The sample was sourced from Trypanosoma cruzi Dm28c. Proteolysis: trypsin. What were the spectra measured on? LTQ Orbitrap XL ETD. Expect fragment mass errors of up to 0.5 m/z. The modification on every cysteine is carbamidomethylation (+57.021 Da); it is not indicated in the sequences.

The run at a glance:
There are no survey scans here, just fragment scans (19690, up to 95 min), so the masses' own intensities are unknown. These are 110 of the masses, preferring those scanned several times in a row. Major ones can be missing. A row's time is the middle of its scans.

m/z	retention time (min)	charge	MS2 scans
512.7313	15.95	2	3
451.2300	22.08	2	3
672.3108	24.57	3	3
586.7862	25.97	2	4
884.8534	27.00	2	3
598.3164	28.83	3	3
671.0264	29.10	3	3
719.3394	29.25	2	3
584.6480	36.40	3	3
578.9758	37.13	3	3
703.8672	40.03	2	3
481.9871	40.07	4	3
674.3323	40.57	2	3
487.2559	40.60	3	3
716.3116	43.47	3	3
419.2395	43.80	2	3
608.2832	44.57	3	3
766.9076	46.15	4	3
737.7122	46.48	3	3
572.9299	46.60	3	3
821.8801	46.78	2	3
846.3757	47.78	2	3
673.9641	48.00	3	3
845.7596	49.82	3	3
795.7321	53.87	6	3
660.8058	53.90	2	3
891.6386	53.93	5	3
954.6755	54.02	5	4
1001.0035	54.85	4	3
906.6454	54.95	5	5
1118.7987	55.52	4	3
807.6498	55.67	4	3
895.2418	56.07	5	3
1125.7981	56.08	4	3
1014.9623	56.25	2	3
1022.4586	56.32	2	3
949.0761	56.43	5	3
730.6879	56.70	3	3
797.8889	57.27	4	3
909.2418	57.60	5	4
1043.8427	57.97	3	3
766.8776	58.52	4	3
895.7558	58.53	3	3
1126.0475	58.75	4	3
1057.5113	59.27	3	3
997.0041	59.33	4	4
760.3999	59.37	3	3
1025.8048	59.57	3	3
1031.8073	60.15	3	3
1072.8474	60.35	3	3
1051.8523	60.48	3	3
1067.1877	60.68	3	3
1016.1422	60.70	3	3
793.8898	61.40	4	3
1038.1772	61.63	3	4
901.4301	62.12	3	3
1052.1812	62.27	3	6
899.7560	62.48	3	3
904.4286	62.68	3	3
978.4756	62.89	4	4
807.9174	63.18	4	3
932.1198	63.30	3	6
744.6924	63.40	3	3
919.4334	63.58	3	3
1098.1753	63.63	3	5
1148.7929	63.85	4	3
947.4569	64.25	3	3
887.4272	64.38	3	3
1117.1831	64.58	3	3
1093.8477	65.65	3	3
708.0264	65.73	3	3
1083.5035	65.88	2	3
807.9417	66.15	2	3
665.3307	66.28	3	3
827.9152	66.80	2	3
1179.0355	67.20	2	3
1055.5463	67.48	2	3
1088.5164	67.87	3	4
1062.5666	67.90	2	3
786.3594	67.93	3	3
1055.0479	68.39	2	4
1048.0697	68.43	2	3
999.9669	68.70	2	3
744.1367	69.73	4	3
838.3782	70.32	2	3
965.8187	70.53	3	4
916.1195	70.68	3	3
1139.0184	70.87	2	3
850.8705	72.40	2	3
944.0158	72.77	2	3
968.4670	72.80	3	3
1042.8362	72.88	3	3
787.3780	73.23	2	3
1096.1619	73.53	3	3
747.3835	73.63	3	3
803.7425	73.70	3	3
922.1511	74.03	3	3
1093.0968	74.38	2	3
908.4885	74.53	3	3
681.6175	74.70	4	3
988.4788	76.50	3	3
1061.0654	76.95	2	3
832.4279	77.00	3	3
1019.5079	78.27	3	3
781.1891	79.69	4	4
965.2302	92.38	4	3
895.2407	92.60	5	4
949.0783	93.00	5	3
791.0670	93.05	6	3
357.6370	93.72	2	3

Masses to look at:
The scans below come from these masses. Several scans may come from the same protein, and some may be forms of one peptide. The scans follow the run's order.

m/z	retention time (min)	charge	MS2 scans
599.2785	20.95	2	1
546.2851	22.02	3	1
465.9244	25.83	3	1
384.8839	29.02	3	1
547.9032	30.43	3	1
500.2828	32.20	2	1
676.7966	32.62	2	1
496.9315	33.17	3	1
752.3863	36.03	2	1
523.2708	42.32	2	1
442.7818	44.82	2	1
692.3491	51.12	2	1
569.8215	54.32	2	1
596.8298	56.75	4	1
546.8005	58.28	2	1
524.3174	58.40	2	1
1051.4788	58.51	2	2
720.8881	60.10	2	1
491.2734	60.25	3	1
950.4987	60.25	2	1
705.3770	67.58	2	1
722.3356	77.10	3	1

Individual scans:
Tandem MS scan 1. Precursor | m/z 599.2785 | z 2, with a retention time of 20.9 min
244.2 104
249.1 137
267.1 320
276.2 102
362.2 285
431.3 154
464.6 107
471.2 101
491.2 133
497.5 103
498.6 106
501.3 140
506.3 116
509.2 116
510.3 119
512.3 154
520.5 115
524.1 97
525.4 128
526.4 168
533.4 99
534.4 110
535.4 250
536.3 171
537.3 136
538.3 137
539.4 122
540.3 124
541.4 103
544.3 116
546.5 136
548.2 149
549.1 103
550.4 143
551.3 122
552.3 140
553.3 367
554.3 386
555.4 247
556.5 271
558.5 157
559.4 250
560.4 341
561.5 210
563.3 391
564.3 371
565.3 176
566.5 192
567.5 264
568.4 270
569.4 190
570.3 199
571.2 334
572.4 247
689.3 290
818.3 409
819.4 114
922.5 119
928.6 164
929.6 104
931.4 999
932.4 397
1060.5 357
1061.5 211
Top candidate: HELEEEQQR
Confidence: high, 99%
Source protein: Uncharacterized protein (ECC02_000227, A0A7J6YK94)
Fragment ions: 249.1 -> b2-H2O, 267.1 -> b2, 362.2 -> b3-H2O, 431.3 -> y3, 491.2 -> b4-H2O, 509.2 -> b4, 560.4 -> y4, 689.3 -> y5, 818.3 -> y6, 819.4 -> y6 iso1, 931.4 -> y7, 932.4 -> y7 iso1, 1060.5 -> y8, 1061.5 -> y8 iso1

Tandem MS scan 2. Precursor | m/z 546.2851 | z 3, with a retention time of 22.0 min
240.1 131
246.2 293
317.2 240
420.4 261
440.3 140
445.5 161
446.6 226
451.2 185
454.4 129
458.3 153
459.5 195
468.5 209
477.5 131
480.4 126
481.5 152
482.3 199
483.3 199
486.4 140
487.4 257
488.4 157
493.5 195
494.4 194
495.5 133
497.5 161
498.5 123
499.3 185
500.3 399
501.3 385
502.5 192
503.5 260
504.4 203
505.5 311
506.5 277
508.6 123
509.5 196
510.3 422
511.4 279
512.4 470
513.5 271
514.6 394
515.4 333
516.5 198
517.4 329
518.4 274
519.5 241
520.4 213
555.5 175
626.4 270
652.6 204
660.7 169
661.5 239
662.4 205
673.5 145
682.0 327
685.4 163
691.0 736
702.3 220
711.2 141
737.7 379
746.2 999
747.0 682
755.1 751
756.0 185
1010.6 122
Top candidate: KQEAAVGNHQQELGK
Confidence: high, 99%
Source protein: Putative retrotransposon hot spot (RHS) protein (C4B63_403g6, A0A2V2UFS7)
Fragment ions: 240.1 -> b2-NH3, 317.2 -> y3, 420.4 -> y7 2+, 468.5 -> b9 2+ or y8-H2O 2+, 477.5 -> y8 2+, 505.5 -> y9 2+, 510.3 -> b5-H2O, 555.5 -> y10 2+, 626.4 -> y12 2+, 691.0 -> y13 2+, 702.3 -> y6, 746.2 -> b14 2+, 755.1 -> y14 2+, 1010.6 -> y9

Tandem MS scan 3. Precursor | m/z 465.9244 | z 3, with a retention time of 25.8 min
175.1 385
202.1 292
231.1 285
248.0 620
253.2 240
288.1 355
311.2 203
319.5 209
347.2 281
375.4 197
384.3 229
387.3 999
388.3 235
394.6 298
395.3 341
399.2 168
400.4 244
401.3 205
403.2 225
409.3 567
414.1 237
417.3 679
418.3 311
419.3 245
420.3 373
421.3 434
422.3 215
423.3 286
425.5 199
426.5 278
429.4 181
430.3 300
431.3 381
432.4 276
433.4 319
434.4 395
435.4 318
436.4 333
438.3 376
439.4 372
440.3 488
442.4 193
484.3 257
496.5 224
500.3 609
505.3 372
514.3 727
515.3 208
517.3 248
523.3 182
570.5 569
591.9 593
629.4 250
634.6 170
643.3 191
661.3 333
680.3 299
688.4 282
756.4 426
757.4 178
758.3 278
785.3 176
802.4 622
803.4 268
Top candidate: KKHEDEEIVIR
Confidence: high, 99%
Source protein: Uncharacterized protein (ECC02_000227, A0A7J6YK94)
Fragment ions: 175.1 -> y1, 288.1 -> y2, 319.5 -> b5 2+, 384.3 -> b6 2+, 387.3 -> y3, 388.3 -> y3 iso1, 500.3 -> y4, 505.3 -> b8 2+, 523.3 -> b4, 570.5 -> y9 2+, 629.4 -> y5, 634.6 -> y10 2+, 758.3 -> y6

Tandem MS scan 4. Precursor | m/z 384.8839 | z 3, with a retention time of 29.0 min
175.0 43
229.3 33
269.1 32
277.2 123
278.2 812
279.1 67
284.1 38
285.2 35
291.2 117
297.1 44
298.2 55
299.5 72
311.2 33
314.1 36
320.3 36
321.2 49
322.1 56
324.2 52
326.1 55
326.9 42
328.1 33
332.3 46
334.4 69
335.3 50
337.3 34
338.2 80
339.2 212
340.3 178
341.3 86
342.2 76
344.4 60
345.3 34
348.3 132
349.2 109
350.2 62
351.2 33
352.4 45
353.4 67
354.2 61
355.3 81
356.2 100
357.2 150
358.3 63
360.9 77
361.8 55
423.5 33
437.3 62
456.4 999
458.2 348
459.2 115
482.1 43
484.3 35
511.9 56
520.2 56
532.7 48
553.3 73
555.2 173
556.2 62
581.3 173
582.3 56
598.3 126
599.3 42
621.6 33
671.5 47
Top candidate: LKELNPPEGR
Confidence: high, 99%
Source protein: Putative retrotransposon hot spot (RHS) protein (C4B63_403g6, A0A2V2UFS7)
Fragment ions: 175.0 -> y1, 278.2 -> y5 2+, 339.2 -> b6-H2O 2+, 348.3 -> b6 2+, 456.4 -> y8 2+, 458.2 -> y4, 459.2 -> y4 iso1, 484.3 -> b4, 555.2 -> y5, 556.2 -> y5 iso1, 598.3 -> b5, 599.3 -> b5 iso1

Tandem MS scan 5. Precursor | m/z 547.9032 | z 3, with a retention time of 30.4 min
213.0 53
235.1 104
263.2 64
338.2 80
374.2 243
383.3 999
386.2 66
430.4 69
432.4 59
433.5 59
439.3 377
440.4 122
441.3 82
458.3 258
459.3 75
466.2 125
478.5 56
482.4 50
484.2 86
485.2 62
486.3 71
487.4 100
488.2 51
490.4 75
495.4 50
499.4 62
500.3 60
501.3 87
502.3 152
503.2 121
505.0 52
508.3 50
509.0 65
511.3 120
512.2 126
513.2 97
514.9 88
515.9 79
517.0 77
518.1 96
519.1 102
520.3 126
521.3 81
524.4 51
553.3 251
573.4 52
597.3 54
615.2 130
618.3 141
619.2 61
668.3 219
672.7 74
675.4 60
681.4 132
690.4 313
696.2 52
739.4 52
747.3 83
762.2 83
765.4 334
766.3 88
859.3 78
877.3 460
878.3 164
Top candidate: YVGHSMSDPDSQYR
Confidence: high, 99%
Source protein: Pyruvate dehydrogenase E1 component subunit alpha (TCDM_05264, V5AZ52)
Fragment ions: 235.1 -> a2, 263.2 -> b2, 338.2 -> y2, 383.3 -> y6 2+, 439.3 -> b8 2+, 466.2 -> y3, 484.2 -> y8 2+, 553.3 -> y4, 668.3 -> y5, 675.4 -> b6, 681.4 -> y12-H2O 2+, 690.4 -> y12 2+, 762.2 -> b7, 765.4 -> y6, 766.3 -> y6 iso1, 859.3 -> b8-H2O, 877.3 -> b8, 878.3 -> b8 iso1

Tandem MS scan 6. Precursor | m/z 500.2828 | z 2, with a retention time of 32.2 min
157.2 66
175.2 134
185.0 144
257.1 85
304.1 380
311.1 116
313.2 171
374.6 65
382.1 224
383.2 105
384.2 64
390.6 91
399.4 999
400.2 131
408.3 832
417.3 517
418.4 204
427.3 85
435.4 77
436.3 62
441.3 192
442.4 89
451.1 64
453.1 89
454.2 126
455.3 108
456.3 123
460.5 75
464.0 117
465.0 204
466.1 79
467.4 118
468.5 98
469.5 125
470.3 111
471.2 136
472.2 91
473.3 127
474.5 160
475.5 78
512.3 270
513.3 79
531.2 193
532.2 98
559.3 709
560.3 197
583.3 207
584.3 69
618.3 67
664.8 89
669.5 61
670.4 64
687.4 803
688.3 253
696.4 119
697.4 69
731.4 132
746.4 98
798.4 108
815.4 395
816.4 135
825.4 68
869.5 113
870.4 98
Top candidate: ALQQAALER
Confidence: high, 99%
Source protein: Putative retrotransposon hot spot (RHS) protein (C4B63_403g6, A0A2V2UFS7)
Fragment ions: 175.2 -> y1, 185.0 -> b2, 304.1 -> y2, 313.2 -> b3, 408.3 -> y7 2+, 417.3 -> y3, 418.4 -> y3 iso1, 441.3 -> b4, 465.0 -> y8 2+, 471.2 -> y4-NH3, 512.3 -> b5, 513.3 -> b5 iso1, 559.3 -> y5, 560.3 -> y5 iso1, 583.3 -> b6, 584.3 -> b6 iso1, 669.5 -> y6-H2O, 670.4 -> y6-NH3, 687.4 -> y6, 688.3 -> y6 iso1, 696.4 -> b7, 697.4 -> b7 iso1, 798.4 -> y7-NH3, 815.4 -> y7, 816.4 -> y7 iso1, 825.4 -> b8

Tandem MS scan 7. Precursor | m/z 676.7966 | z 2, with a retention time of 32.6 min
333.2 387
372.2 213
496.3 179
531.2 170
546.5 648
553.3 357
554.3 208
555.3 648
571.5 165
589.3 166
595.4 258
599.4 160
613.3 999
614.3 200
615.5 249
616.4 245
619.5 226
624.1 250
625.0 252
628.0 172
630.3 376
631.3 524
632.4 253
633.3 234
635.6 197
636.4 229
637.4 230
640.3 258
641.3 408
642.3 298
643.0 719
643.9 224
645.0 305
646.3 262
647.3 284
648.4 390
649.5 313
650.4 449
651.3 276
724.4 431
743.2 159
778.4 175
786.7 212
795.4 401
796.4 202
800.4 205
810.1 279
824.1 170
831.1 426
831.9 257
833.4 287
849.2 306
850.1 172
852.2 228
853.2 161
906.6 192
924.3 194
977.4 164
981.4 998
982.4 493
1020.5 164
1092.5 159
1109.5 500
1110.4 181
Top candidate: NEQGEQNGYWK
Confidence: high, 99%
Source protein: Putative retrotransposon hot spot (RHS) protein (C4B63_403g6, A0A2V2UFS7)
Fragment ions: 333.2 -> y2, 372.2 -> b3, 496.3 -> y3, 553.3 -> y4, 555.3 -> y9 2+, 795.4 -> y6, 796.4 -> y6 iso1, 800.4 -> b7, 924.3 -> y7, 981.4 -> y8, 982.4 -> y8 iso1, 1020.5 -> b9, 1092.5 -> y9-NH3, 1109.5 -> y9, 1110.4 -> y9 iso1

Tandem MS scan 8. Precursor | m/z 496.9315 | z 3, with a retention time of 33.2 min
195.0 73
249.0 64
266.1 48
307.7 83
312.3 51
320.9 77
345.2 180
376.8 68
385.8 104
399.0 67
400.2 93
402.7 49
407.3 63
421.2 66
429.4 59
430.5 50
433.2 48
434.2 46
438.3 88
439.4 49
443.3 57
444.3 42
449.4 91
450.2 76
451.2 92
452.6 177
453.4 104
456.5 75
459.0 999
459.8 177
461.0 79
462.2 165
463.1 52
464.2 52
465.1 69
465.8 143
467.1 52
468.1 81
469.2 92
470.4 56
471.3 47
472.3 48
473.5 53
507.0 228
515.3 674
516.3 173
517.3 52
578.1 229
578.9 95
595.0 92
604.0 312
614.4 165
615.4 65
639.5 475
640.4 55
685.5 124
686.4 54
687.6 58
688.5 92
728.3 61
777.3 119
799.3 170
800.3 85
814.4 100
Top candidate: NPAGHPTEAVGLPTK
Confidence: high, 99%
Source protein: Putative retrotransposon hot spot (RHS) protein (C4B63_403g6, A0A2V2UFS7)
Fragment ions: 195.0 -> b2-NH3, 266.1 -> b3-NH3, 307.7 -> y6 2+, 345.2 -> y3, 402.7 -> b8 2+, 438.3 -> b9 2+, 449.4 -> y9-H2O 2+, 507.0 -> y10 2+, 515.3 -> y5, 604.0 -> y12 2+, 614.4 -> y6, 615.4 -> y6 iso1, 639.5 -> y13 2+, 685.5 -> y7, 686.4 -> y7 iso1, 814.4 -> y8

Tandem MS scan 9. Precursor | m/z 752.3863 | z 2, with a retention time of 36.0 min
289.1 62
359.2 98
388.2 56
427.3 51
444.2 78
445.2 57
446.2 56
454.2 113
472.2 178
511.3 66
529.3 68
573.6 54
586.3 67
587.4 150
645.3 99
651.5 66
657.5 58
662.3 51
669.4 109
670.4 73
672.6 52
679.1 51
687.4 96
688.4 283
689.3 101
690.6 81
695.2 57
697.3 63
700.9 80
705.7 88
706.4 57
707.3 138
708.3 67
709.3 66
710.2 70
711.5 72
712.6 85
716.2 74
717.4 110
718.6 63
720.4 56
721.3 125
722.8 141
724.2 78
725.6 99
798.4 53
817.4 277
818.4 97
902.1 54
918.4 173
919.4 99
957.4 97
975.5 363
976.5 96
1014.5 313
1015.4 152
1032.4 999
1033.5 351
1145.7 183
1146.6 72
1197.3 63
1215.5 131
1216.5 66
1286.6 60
Top candidate: ATDALGGTETAQVAAK
Confidence: high, 99%
Source protein: Ras-related protein Rab (C4B63_8g188, A0A2V2VTS6)
Fragment ions: 289.1 -> y3, 359.2 -> b4, 388.2 -> y4, 444.2 -> a5, 454.2 -> b5-H2O, 472.2 -> b5, 511.3 -> b6-H2O, 529.3 -> b6, 586.3 -> b7, 587.4 -> y6, 687.4 -> b8, 688.4 -> y7, 689.3 -> y7 iso1, 717.4 -> y15 2+, 798.4 -> b9-H2O, 817.4 -> y8, 818.4 -> y8 iso1, 918.4 -> y9, 919.4 -> y9 iso1, 957.4 -> y10-H2O, 975.5 -> y10, 976.5 -> y10 iso1, 1014.5 -> y11-H2O, 1015.4 -> y11-H2O iso1, 1032.4 -> y11, 1033.5 -> y11 iso1, 1145.7 -> y12, 1146.6 -> y12 iso1, 1215.5 -> b13, 1286.6 -> b14

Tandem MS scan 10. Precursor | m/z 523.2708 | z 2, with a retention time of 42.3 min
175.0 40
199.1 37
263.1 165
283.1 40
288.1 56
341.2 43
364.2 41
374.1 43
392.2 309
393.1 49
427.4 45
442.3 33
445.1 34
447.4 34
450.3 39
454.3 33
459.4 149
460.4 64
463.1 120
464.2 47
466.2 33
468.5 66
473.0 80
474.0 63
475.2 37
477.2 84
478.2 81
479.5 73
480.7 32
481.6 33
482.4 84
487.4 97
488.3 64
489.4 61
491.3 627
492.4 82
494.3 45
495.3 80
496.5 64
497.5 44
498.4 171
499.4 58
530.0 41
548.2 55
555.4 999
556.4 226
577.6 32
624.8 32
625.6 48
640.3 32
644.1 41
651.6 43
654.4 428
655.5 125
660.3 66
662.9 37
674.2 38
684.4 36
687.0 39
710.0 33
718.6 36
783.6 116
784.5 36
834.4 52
Top candidate: M[Oxidation]DEVGPILR
Confidence: fairly high, 85%
Lower-ranked matches: M[Oxidation]DEVGPLLR - very low, 15%
Leucine and isoleucine cannot be told apart here.
Source protein: Putative retrotransposon hot spot (RHS) protein (C4B63_403g6, A0A2V2UFS7)
Fragment ions (best match): 263.1 -> b2, 364.2 -> a3, 374.1 -> b3-H2O, 392.2 -> b3, 393.1 -> b3 iso1, 491.3 -> b4, 492.4 -> b4 iso1, 498.4 -> y4, 499.4 -> y4 iso1, 548.2 -> b5, 555.4 -> y5, 556.4 -> y5 iso1, 654.4 -> y6, 655.5 -> y6 iso1, 783.6 -> y7, 784.5 -> y7 iso1

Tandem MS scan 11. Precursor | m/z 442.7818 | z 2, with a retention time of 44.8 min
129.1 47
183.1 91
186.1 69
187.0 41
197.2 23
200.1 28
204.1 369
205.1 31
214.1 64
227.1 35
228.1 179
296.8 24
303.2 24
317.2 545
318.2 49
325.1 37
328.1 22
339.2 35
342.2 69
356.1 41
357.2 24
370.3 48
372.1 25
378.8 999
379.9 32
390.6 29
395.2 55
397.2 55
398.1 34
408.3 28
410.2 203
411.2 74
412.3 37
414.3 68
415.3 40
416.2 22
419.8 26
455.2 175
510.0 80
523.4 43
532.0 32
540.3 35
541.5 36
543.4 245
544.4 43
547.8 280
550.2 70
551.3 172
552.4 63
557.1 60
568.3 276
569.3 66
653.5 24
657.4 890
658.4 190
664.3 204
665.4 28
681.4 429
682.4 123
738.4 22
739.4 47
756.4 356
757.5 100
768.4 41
Top candidate: GAVNIIIGK
Confidence: high, 99%
Source protein: Putative retrotransposon hot spot (RHS) protein (C4B63_403g6, A0A2V2UFS7)
Fragment ions: 186.1 -> y2-H2O, 200.1 -> a3, 204.1 -> y2, 228.1 -> b3, 317.2 -> y3, 325.1 -> b4-NH3, 342.2 -> b4, 378.8 -> y7 2+, 455.2 -> b5, 540.3 -> a6, 543.4 -> y5, 544.4 -> y5 iso1, 551.3 -> b6-NH3, 552.4 -> b6-NH3 iso1, 568.3 -> b6, 569.3 -> b6 iso1, 657.4 -> y6, 658.4 -> y6 iso1, 664.3 -> b7-NH3, 665.4 -> b7-NH3 iso1, 681.4 -> b7, 682.4 -> b7 iso1, 738.4 -> b8, 739.4 -> y7-NH3, 756.4 -> y7, 757.5 -> y7 iso1

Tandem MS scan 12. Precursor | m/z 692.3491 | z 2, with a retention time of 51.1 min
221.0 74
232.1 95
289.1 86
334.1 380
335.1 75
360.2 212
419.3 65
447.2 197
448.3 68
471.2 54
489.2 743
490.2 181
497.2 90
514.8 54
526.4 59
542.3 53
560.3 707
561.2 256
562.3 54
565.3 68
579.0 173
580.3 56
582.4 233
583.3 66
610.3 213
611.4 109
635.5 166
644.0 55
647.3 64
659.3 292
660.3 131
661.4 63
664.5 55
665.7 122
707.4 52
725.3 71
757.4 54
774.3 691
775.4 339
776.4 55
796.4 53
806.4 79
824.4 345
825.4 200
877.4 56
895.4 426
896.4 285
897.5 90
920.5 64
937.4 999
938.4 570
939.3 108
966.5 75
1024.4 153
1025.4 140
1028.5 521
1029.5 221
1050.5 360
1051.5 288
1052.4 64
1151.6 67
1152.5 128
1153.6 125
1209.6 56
Top candidate: GYIIYDVAEQGR
Confidence: high, 99%
Source protein: Putative retrotransposon hot spot (RHS) protein (C4B63_403g6, A0A2V2UFS7)
Fragment ions: 221.0 -> b2, 232.1 -> y2, 334.1 -> b3, 360.2 -> y3, 419.3 -> a4, 447.2 -> b4, 448.3 -> b4 iso1, 471.2 -> y4-H2O, 489.2 -> y4, 490.2 -> y4 iso1, 542.3 -> y5-H2O, 560.3 -> y5, 561.2 -> y5 iso1, 582.4 -> y10 2+ or a5, 610.3 -> b5, 611.4 -> b5 iso1, 659.3 -> y6, 660.3 -> y6 iso1, 707.4 -> b6-H2O, 725.3 -> b6, 757.4 -> y7-NH3, 774.3 -> y7, 775.4 -> y7 iso1, 796.4 -> a7, 806.4 -> b7-H2O, 824.4 -> b7, 825.4 -> b7 iso1, 877.4 -> b8-H2O, 895.4 -> b8, 896.4 -> b8 iso1, 937.4 -> y8, 938.4 -> y8 iso1, 1024.4 -> b9, 1050.5 -> y9, 1051.5 -> y9 iso1, 1152.5 -> b10, 1209.6 -> b11

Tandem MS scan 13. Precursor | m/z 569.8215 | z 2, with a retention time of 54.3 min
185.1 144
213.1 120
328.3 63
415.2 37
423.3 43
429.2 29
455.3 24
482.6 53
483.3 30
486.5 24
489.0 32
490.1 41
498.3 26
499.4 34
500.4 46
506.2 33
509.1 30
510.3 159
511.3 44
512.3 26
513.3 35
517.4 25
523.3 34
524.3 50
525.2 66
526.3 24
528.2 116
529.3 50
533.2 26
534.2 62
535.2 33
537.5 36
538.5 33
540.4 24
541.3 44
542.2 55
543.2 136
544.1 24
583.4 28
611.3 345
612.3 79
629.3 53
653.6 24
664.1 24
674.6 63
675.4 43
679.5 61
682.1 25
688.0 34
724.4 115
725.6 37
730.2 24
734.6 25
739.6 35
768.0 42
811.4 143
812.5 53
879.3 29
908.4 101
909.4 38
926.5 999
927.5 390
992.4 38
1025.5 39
Top candidate: LVDSLTSYLK
Confidence: high, 99%
Source protein: Uncharacterized protein (ECC02_000227, A0A7J6YK94)
Fragment ions: 185.1 -> a2, 213.1 -> b2, 328.3 -> b3, 415.2 -> b4, 423.3 -> y3, 510.3 -> y4, 511.3 -> y4 iso1, 528.2 -> b5, 529.3 -> b5 iso1, 611.3 -> y5, 612.3 -> y5 iso1, 629.3 -> b6, 724.4 -> y6, 811.4 -> y7, 812.5 -> y7 iso1, 879.3 -> b8, 908.4 -> y8-H2O, 926.5 -> y8, 927.5 -> y8 iso1, 1025.5 -> y9

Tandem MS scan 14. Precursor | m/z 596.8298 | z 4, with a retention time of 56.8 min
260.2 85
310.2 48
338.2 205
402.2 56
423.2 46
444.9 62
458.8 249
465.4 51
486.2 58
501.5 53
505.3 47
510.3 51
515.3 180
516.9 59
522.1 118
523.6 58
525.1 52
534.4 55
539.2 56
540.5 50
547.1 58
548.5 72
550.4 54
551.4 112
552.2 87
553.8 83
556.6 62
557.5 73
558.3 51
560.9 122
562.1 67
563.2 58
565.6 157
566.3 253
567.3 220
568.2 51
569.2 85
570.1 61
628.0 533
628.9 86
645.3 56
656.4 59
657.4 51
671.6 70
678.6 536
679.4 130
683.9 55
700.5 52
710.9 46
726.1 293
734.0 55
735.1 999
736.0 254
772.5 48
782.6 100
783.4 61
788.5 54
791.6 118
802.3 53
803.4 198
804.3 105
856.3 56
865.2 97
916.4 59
Top candidate: VHQYQFILTPEDINKLNAIK
Confidence: high, 99%
Source protein: Putative retrotransposon hot spot (RHS) protein (C4B63_403g6, A0A2V2UFS7)
Fragment ions: 260.2 -> y2, 458.8 -> b7 2+, 515.3 -> b8 2+ or y9 2+, 628.0 -> y11 2+, 656.4 -> b5, 678.6 -> y12 2+, 726.1 -> y13-H2O 2+, 735.1 -> y13 2+, 782.6 -> y7-H2O or y14-H2O 2+, 791.6 -> y14 2+, 803.4 -> b6, 804.3 -> b6 iso1, 865.2 -> y15 2+, 916.4 -> b7

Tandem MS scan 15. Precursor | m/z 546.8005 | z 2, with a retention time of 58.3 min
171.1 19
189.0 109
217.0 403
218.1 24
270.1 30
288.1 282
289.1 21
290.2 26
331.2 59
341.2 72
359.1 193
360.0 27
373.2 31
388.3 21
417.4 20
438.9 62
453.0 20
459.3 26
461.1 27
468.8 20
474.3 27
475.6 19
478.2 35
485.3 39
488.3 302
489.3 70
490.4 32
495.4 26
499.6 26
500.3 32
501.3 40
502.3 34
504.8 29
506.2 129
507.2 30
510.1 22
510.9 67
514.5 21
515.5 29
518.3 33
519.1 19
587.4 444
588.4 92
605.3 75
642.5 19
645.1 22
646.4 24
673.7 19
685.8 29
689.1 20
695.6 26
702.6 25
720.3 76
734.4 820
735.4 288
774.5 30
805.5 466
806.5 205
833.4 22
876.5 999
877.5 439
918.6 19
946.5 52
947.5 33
Top candidate: SEAAFVDLLK
Confidence: high, 99%
Source protein: Putative retrotransposon hot spot (RHS) protein (C4B63_403g6, A0A2V2UFS7)
Fragment ions: 189.0 -> a2, 217.0 -> b2, 270.1 -> b3-H2O, 288.1 -> b3, 331.2 -> a4, 341.2 -> b4-H2O, 359.1 -> b4, 360.0 -> b4 iso1, 373.2 -> y3, 478.2 -> a5, 488.3 -> y4, 489.3 -> y4 iso1, 506.2 -> b5, 507.2 -> b5 iso1, 587.4 -> y5, 588.4 -> y5 iso1, 605.3 -> b6, 720.3 -> b7, 734.4 -> y6, 735.4 -> y6 iso1, 805.5 -> y7, 806.5 -> y7 iso1, 833.4 -> b8, 876.5 -> y8, 877.5 -> y8 iso1, 946.5 -> b9, 947.5 -> b9 iso1

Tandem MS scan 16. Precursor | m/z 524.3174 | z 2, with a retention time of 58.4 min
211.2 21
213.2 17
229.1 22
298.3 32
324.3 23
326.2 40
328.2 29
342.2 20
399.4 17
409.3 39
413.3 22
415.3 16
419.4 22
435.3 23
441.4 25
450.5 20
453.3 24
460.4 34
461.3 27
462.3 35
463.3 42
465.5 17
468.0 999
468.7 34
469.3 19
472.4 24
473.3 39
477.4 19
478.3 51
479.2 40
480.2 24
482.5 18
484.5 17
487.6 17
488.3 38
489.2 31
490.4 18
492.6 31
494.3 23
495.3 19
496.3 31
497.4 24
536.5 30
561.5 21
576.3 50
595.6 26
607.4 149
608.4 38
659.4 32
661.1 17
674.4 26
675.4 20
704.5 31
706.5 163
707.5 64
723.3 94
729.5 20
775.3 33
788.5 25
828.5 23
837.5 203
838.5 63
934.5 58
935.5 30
Top candidate: LPMVAYIIK
Confidence: high, 99%
Source protein: Putative retrotransposon hot spot (RHS) protein (C4B63_403g6, A0A2V2UFS7)
Fragment ions: 211.2 -> b2, 324.3 -> b3-H2O, 441.4 -> b4, 468.0 -> y8 2+, 494.3 -> b5-H2O, 536.5 -> y4, 607.4 -> y5, 608.4 -> y5 iso1, 706.5 -> y6, 707.5 -> y6 iso1, 788.5 -> b7, 837.5 -> y7, 838.5 -> y7 iso1, 934.5 -> y8, 935.5 -> y8 iso1

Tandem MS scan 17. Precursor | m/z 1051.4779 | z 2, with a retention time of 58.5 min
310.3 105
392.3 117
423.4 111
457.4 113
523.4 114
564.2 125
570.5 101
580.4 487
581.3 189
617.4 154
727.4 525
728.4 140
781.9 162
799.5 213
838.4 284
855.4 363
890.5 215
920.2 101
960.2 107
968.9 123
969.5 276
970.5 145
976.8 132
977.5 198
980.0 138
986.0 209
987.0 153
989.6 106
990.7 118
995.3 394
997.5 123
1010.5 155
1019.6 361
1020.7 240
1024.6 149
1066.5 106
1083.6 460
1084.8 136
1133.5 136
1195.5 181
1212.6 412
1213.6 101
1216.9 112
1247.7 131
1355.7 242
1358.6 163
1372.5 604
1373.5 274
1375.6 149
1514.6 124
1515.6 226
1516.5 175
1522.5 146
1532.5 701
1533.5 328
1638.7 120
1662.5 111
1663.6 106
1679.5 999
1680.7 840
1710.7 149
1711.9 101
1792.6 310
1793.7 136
Top candidate: IPVIFCCENNQFGMGTSK
Confidence: high, 99%
Source protein: Pyruvate dehydrogenase E1 component subunit alpha (TCDM_05264, V5AZ52)
Fragment ions: 310.3 -> b3, 392.3 -> y4, 423.4 -> b4, 523.4 -> y5, 570.5 -> b5, 580.4 -> y6, 581.3 -> y6 iso1, 727.4 -> y7, 728.4 -> y7 iso1, 838.4 -> y8-NH3, 855.4 -> y8, 890.5 -> b7, 969.5 -> y9, 970.5 -> y9 iso1, 995.3 -> y17 2+, 1019.6 -> b8, 1020.7 -> b8 iso1, 1066.5 -> y10-NH3, 1083.6 -> y10, 1133.5 -> b9, 1195.5 -> y11-NH3, 1212.6 -> y11, 1213.6 -> y11 iso1, 1247.7 -> b10, 1358.6 -> b11-NH3, 1372.5 -> y12, 1373.5 -> y12 iso1, 1375.6 -> b11, 1514.6 -> y13-H2O, 1515.6 -> y13-NH3, 1516.5 -> y13-NH3 iso1, 1532.5 -> y13, 1533.5 -> y13 iso1, 1679.5 -> y14, 1680.7 -> y14 iso1, 1710.7 -> b14, 1711.9 -> b14 iso1, 1792.6 -> y15, 1793.7 -> y15 iso1

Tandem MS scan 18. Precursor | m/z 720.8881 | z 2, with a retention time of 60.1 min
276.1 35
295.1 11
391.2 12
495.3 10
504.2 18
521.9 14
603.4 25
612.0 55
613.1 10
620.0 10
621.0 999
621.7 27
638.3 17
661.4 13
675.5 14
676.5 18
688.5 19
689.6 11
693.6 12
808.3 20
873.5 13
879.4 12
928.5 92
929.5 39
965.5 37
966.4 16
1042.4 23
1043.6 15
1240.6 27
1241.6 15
Top candidate: SIPTNPLDVIDTR
Confidence: low, 50%
Lower-ranked matches: SIPTNPLDVLDTR - low, 50%
Leucine and isoleucine cannot be told apart here.
Source protein: Pre-mRNA-splicing factor ISY1 (TCDM_07974, V5B8Q7)
Fragment ions (best match): 276.1 -> y2, 391.2 -> y3, 603.4 -> y5, 612.0 -> y11-H2O 2+, 621.0 -> y11 2+, 928.5 -> y8, 929.5 -> y8 iso1, 1042.4 -> y9, 1043.6 -> y9 iso1, 1240.6 -> y11, 1241.6 -> y11 iso1

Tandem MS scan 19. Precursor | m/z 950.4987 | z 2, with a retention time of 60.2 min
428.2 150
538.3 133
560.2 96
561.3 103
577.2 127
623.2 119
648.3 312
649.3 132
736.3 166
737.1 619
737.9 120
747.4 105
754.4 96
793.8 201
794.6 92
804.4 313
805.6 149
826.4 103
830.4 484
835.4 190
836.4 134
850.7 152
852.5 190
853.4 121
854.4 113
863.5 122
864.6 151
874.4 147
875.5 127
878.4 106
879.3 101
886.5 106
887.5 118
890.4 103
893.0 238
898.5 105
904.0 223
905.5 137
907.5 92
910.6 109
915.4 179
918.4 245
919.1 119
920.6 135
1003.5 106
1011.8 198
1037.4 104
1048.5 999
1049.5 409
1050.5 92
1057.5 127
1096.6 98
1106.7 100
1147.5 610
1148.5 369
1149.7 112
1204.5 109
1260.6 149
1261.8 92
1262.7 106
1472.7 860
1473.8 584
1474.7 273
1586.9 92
Top candidate: AELNPDLVDEGVSTSILK
Confidence: high, 99%
Source protein: Dynein intermediate chain (TCDM_00881, V5DSN6)
Fragment ions: 428.2 -> b4, 561.3 -> y5, 623.2 -> b6-NH3, 648.3 -> y6, 649.3 -> y6 iso1, 736.3 -> b7-NH3, 737.1 -> y14 2+, 747.4 -> y7, 793.8 -> y15 2+, 804.4 -> y8, 805.6 -> y8 iso1, 835.4 -> b8-NH3, 850.7 -> y16 2+, 852.5 -> b8, 853.4 -> b8 iso1, 915.4 -> y9-H2O or y17 2+, 1048.5 -> y10, 1049.5 -> y10 iso1, 1096.6 -> b10, 1147.5 -> y11, 1148.5 -> y11 iso1, 1260.6 -> y12, 1261.8 -> y12 iso1, 1472.7 -> y14, 1473.8 -> y14 iso1

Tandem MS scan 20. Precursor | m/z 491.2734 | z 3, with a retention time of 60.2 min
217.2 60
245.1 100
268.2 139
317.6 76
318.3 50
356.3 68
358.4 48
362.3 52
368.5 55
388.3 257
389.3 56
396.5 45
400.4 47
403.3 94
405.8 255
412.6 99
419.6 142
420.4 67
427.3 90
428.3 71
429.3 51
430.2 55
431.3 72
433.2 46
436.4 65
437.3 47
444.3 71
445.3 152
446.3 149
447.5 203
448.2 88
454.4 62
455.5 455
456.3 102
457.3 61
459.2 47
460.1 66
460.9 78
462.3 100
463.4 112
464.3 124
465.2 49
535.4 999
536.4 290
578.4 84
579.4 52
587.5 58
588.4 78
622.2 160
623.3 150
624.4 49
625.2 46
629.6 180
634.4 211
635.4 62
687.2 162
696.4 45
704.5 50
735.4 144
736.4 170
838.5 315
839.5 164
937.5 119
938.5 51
Top candidate: VDLHIPYVFNVR
Confidence: high, 99%
Source protein: C-5 sterol desaturase (TCDM_05525, V5DER6)
Fragment ions: 268.2 -> y4 2+, 388.3 -> y3, 389.3 -> y3 iso1, 448.2 -> y7 2+ or b4-NH3, 535.4 -> y4, 536.4 -> y4 iso1, 578.4 -> b5, 629.6 -> y10 2+, 634.4 -> y5, 635.4 -> y5 iso1, 687.2 -> y11 2+, 838.5 -> b7, 839.5 -> b7 iso1, 937.5 -> b8, 938.5 -> b8 iso1

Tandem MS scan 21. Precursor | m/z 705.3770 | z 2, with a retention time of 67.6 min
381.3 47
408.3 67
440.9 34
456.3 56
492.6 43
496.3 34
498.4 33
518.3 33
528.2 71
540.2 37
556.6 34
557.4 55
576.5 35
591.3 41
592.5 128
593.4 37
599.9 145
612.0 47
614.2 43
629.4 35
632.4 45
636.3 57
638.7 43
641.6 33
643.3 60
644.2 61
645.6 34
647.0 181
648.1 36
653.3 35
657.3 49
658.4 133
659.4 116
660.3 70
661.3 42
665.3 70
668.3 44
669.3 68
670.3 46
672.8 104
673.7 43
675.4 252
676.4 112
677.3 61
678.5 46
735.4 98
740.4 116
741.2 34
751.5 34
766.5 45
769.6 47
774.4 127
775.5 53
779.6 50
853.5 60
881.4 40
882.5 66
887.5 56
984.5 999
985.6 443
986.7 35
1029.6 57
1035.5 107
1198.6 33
Top candidate: [Gln->pyro-Glu]-QDAKPLVFFFSK
Confidence: high, 99%
Source protein: 2-oxoglutarate dehydrogenase subunit (TCDM_07647, V5BIL1)
Fragment ions: 381.3 -> y3, 408.3 -> b4-H2O, 528.2 -> y4, 592.5 -> y10 2+, 636.3 -> b6, 657.3 -> y5-H2O, 658.4 -> y5-NH3, 675.4 -> y5, 676.4 -> y5 iso1, 735.4 -> b7, 774.4 -> y6, 775.5 -> y6 iso1, 882.5 -> b8, 887.5 -> y7, 984.5 -> y8, 985.6 -> y8 iso1, 1029.6 -> b9

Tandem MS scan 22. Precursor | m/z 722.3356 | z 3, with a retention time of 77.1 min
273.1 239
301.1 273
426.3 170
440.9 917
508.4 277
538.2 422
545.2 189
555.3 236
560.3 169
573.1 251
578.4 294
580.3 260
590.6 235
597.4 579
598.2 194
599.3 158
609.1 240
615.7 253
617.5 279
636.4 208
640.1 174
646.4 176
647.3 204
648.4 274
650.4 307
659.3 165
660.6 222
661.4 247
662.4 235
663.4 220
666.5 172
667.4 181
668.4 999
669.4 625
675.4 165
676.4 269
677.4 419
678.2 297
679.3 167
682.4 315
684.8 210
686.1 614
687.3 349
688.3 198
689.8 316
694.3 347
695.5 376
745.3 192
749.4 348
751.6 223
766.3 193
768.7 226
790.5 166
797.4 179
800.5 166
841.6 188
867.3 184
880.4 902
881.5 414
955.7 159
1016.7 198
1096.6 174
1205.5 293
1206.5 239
Top candidate: no reliable match

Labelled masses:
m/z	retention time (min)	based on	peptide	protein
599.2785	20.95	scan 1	HELEEEQQR	Uncharacterized protein (A0A7J6YK94)
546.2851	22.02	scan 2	KQEAAVGNHQQELGK	Putative retrotransposon hot spot (RHS) protein (A0A2V2UFS7)
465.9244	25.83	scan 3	KKHEDEEIVIR	Uncharacterized protein (A0A7J6YK94)
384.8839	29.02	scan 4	LKELNPPEGR	Putative retrotransposon hot spot (RHS) protein (A0A2V2UFS7)
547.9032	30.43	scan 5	YVGHSMSDPDSQYR	Pyruvate dehydrogenase E1 component subunit alpha (V5AZ52)
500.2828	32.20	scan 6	ALQQAALER	Putative retrotransposon hot spot (RHS) protein (A0A2V2UFS7)
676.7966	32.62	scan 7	NEQGEQNGYWK	Putative retrotransposon hot spot (RHS) protein (A0A2V2UFS7)
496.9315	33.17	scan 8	NPAGHPTEAVGLPTK	Putative retrotransposon hot spot (RHS) protein (A0A2V2UFS7)
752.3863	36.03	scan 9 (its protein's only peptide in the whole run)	ATDALGGTETAQVAAK	Ras-related protein Rab (A0A2V2VTS6) (rests on one peptide)
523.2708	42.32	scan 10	M[Oxidation]DEVGPILR	Putative retrotransposon hot spot (RHS) protein (A0A2V2UFS7)
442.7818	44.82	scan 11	GAVNIIIGK	Putative retrotransposon hot spot (RHS) protein (A0A2V2UFS7)
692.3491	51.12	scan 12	GYIIYDVAEQGR	Putative retrotransposon hot spot (RHS) protein (A0A2V2UFS7)
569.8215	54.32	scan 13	LVDSLTSYLK	Uncharacterized protein (A0A7J6YK94)
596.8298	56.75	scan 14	VHQYQFILTPEDINKLNAIK	Putative retrotransposon hot spot (RHS) protein (A0A2V2UFS7)
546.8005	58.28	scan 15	SEAAFVDLLK	Putative retrotransposon hot spot (RHS) protein (A0A2V2UFS7)
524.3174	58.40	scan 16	LPMVAYIIK	Putative retrotransposon hot spot (RHS) protein (A0A2V2UFS7)
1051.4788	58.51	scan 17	IPVIFCCENNQFGMGTSK	Pyruvate dehydrogenase E1 component subunit alpha (V5AZ52)
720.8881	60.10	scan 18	SIPTNPLDVIDTR (I or L uncertain)	Pre-mRNA-splicing factor ISY1 (V5B8Q7)
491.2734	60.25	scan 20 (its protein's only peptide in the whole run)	VDLHIPYVFNVR	C-5 sterol desaturase (V5DER6) (rests on one peptide)
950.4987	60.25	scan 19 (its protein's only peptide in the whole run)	AELNPDLVDEGVSTSILK	Dynein intermediate chain (V5DSN6) (rests on one peptide)
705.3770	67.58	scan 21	[Gln->pyro-Glu]-QDAKPLVFFFSK	2-oxoglutarate dehydrogenase subunit (V5BIL1)
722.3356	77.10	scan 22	unknown	-

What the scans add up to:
- Scans 1, 3 and 13: 3 peptides of Uncharacterized protein (ECC02_000227, A0A7J6YK94). These scans cover residues 55-63, 91-101 and 180-189 of its 225 residues.
- Scans 2, 4, 6, 7, 8, 10, 11, 12, 14, 15 and 16: 11 peptides of Putative retrotransposon hot spot (RHS) protein (C4B63_403g6, A0A2V2UFS7). These scans cover residues 486-494, 512-521, 530-541, 597-607, 613-621, 738-780, 900-919 and 926-940 of its 940 residues.
- Scans 5 and 17: 2 peptides of Pyruvate dehydrogenase E1 component subunit alpha (TCDM_05264, V5AZ52). These scans cover residues 207-224 and 280-293 of its 378 residues.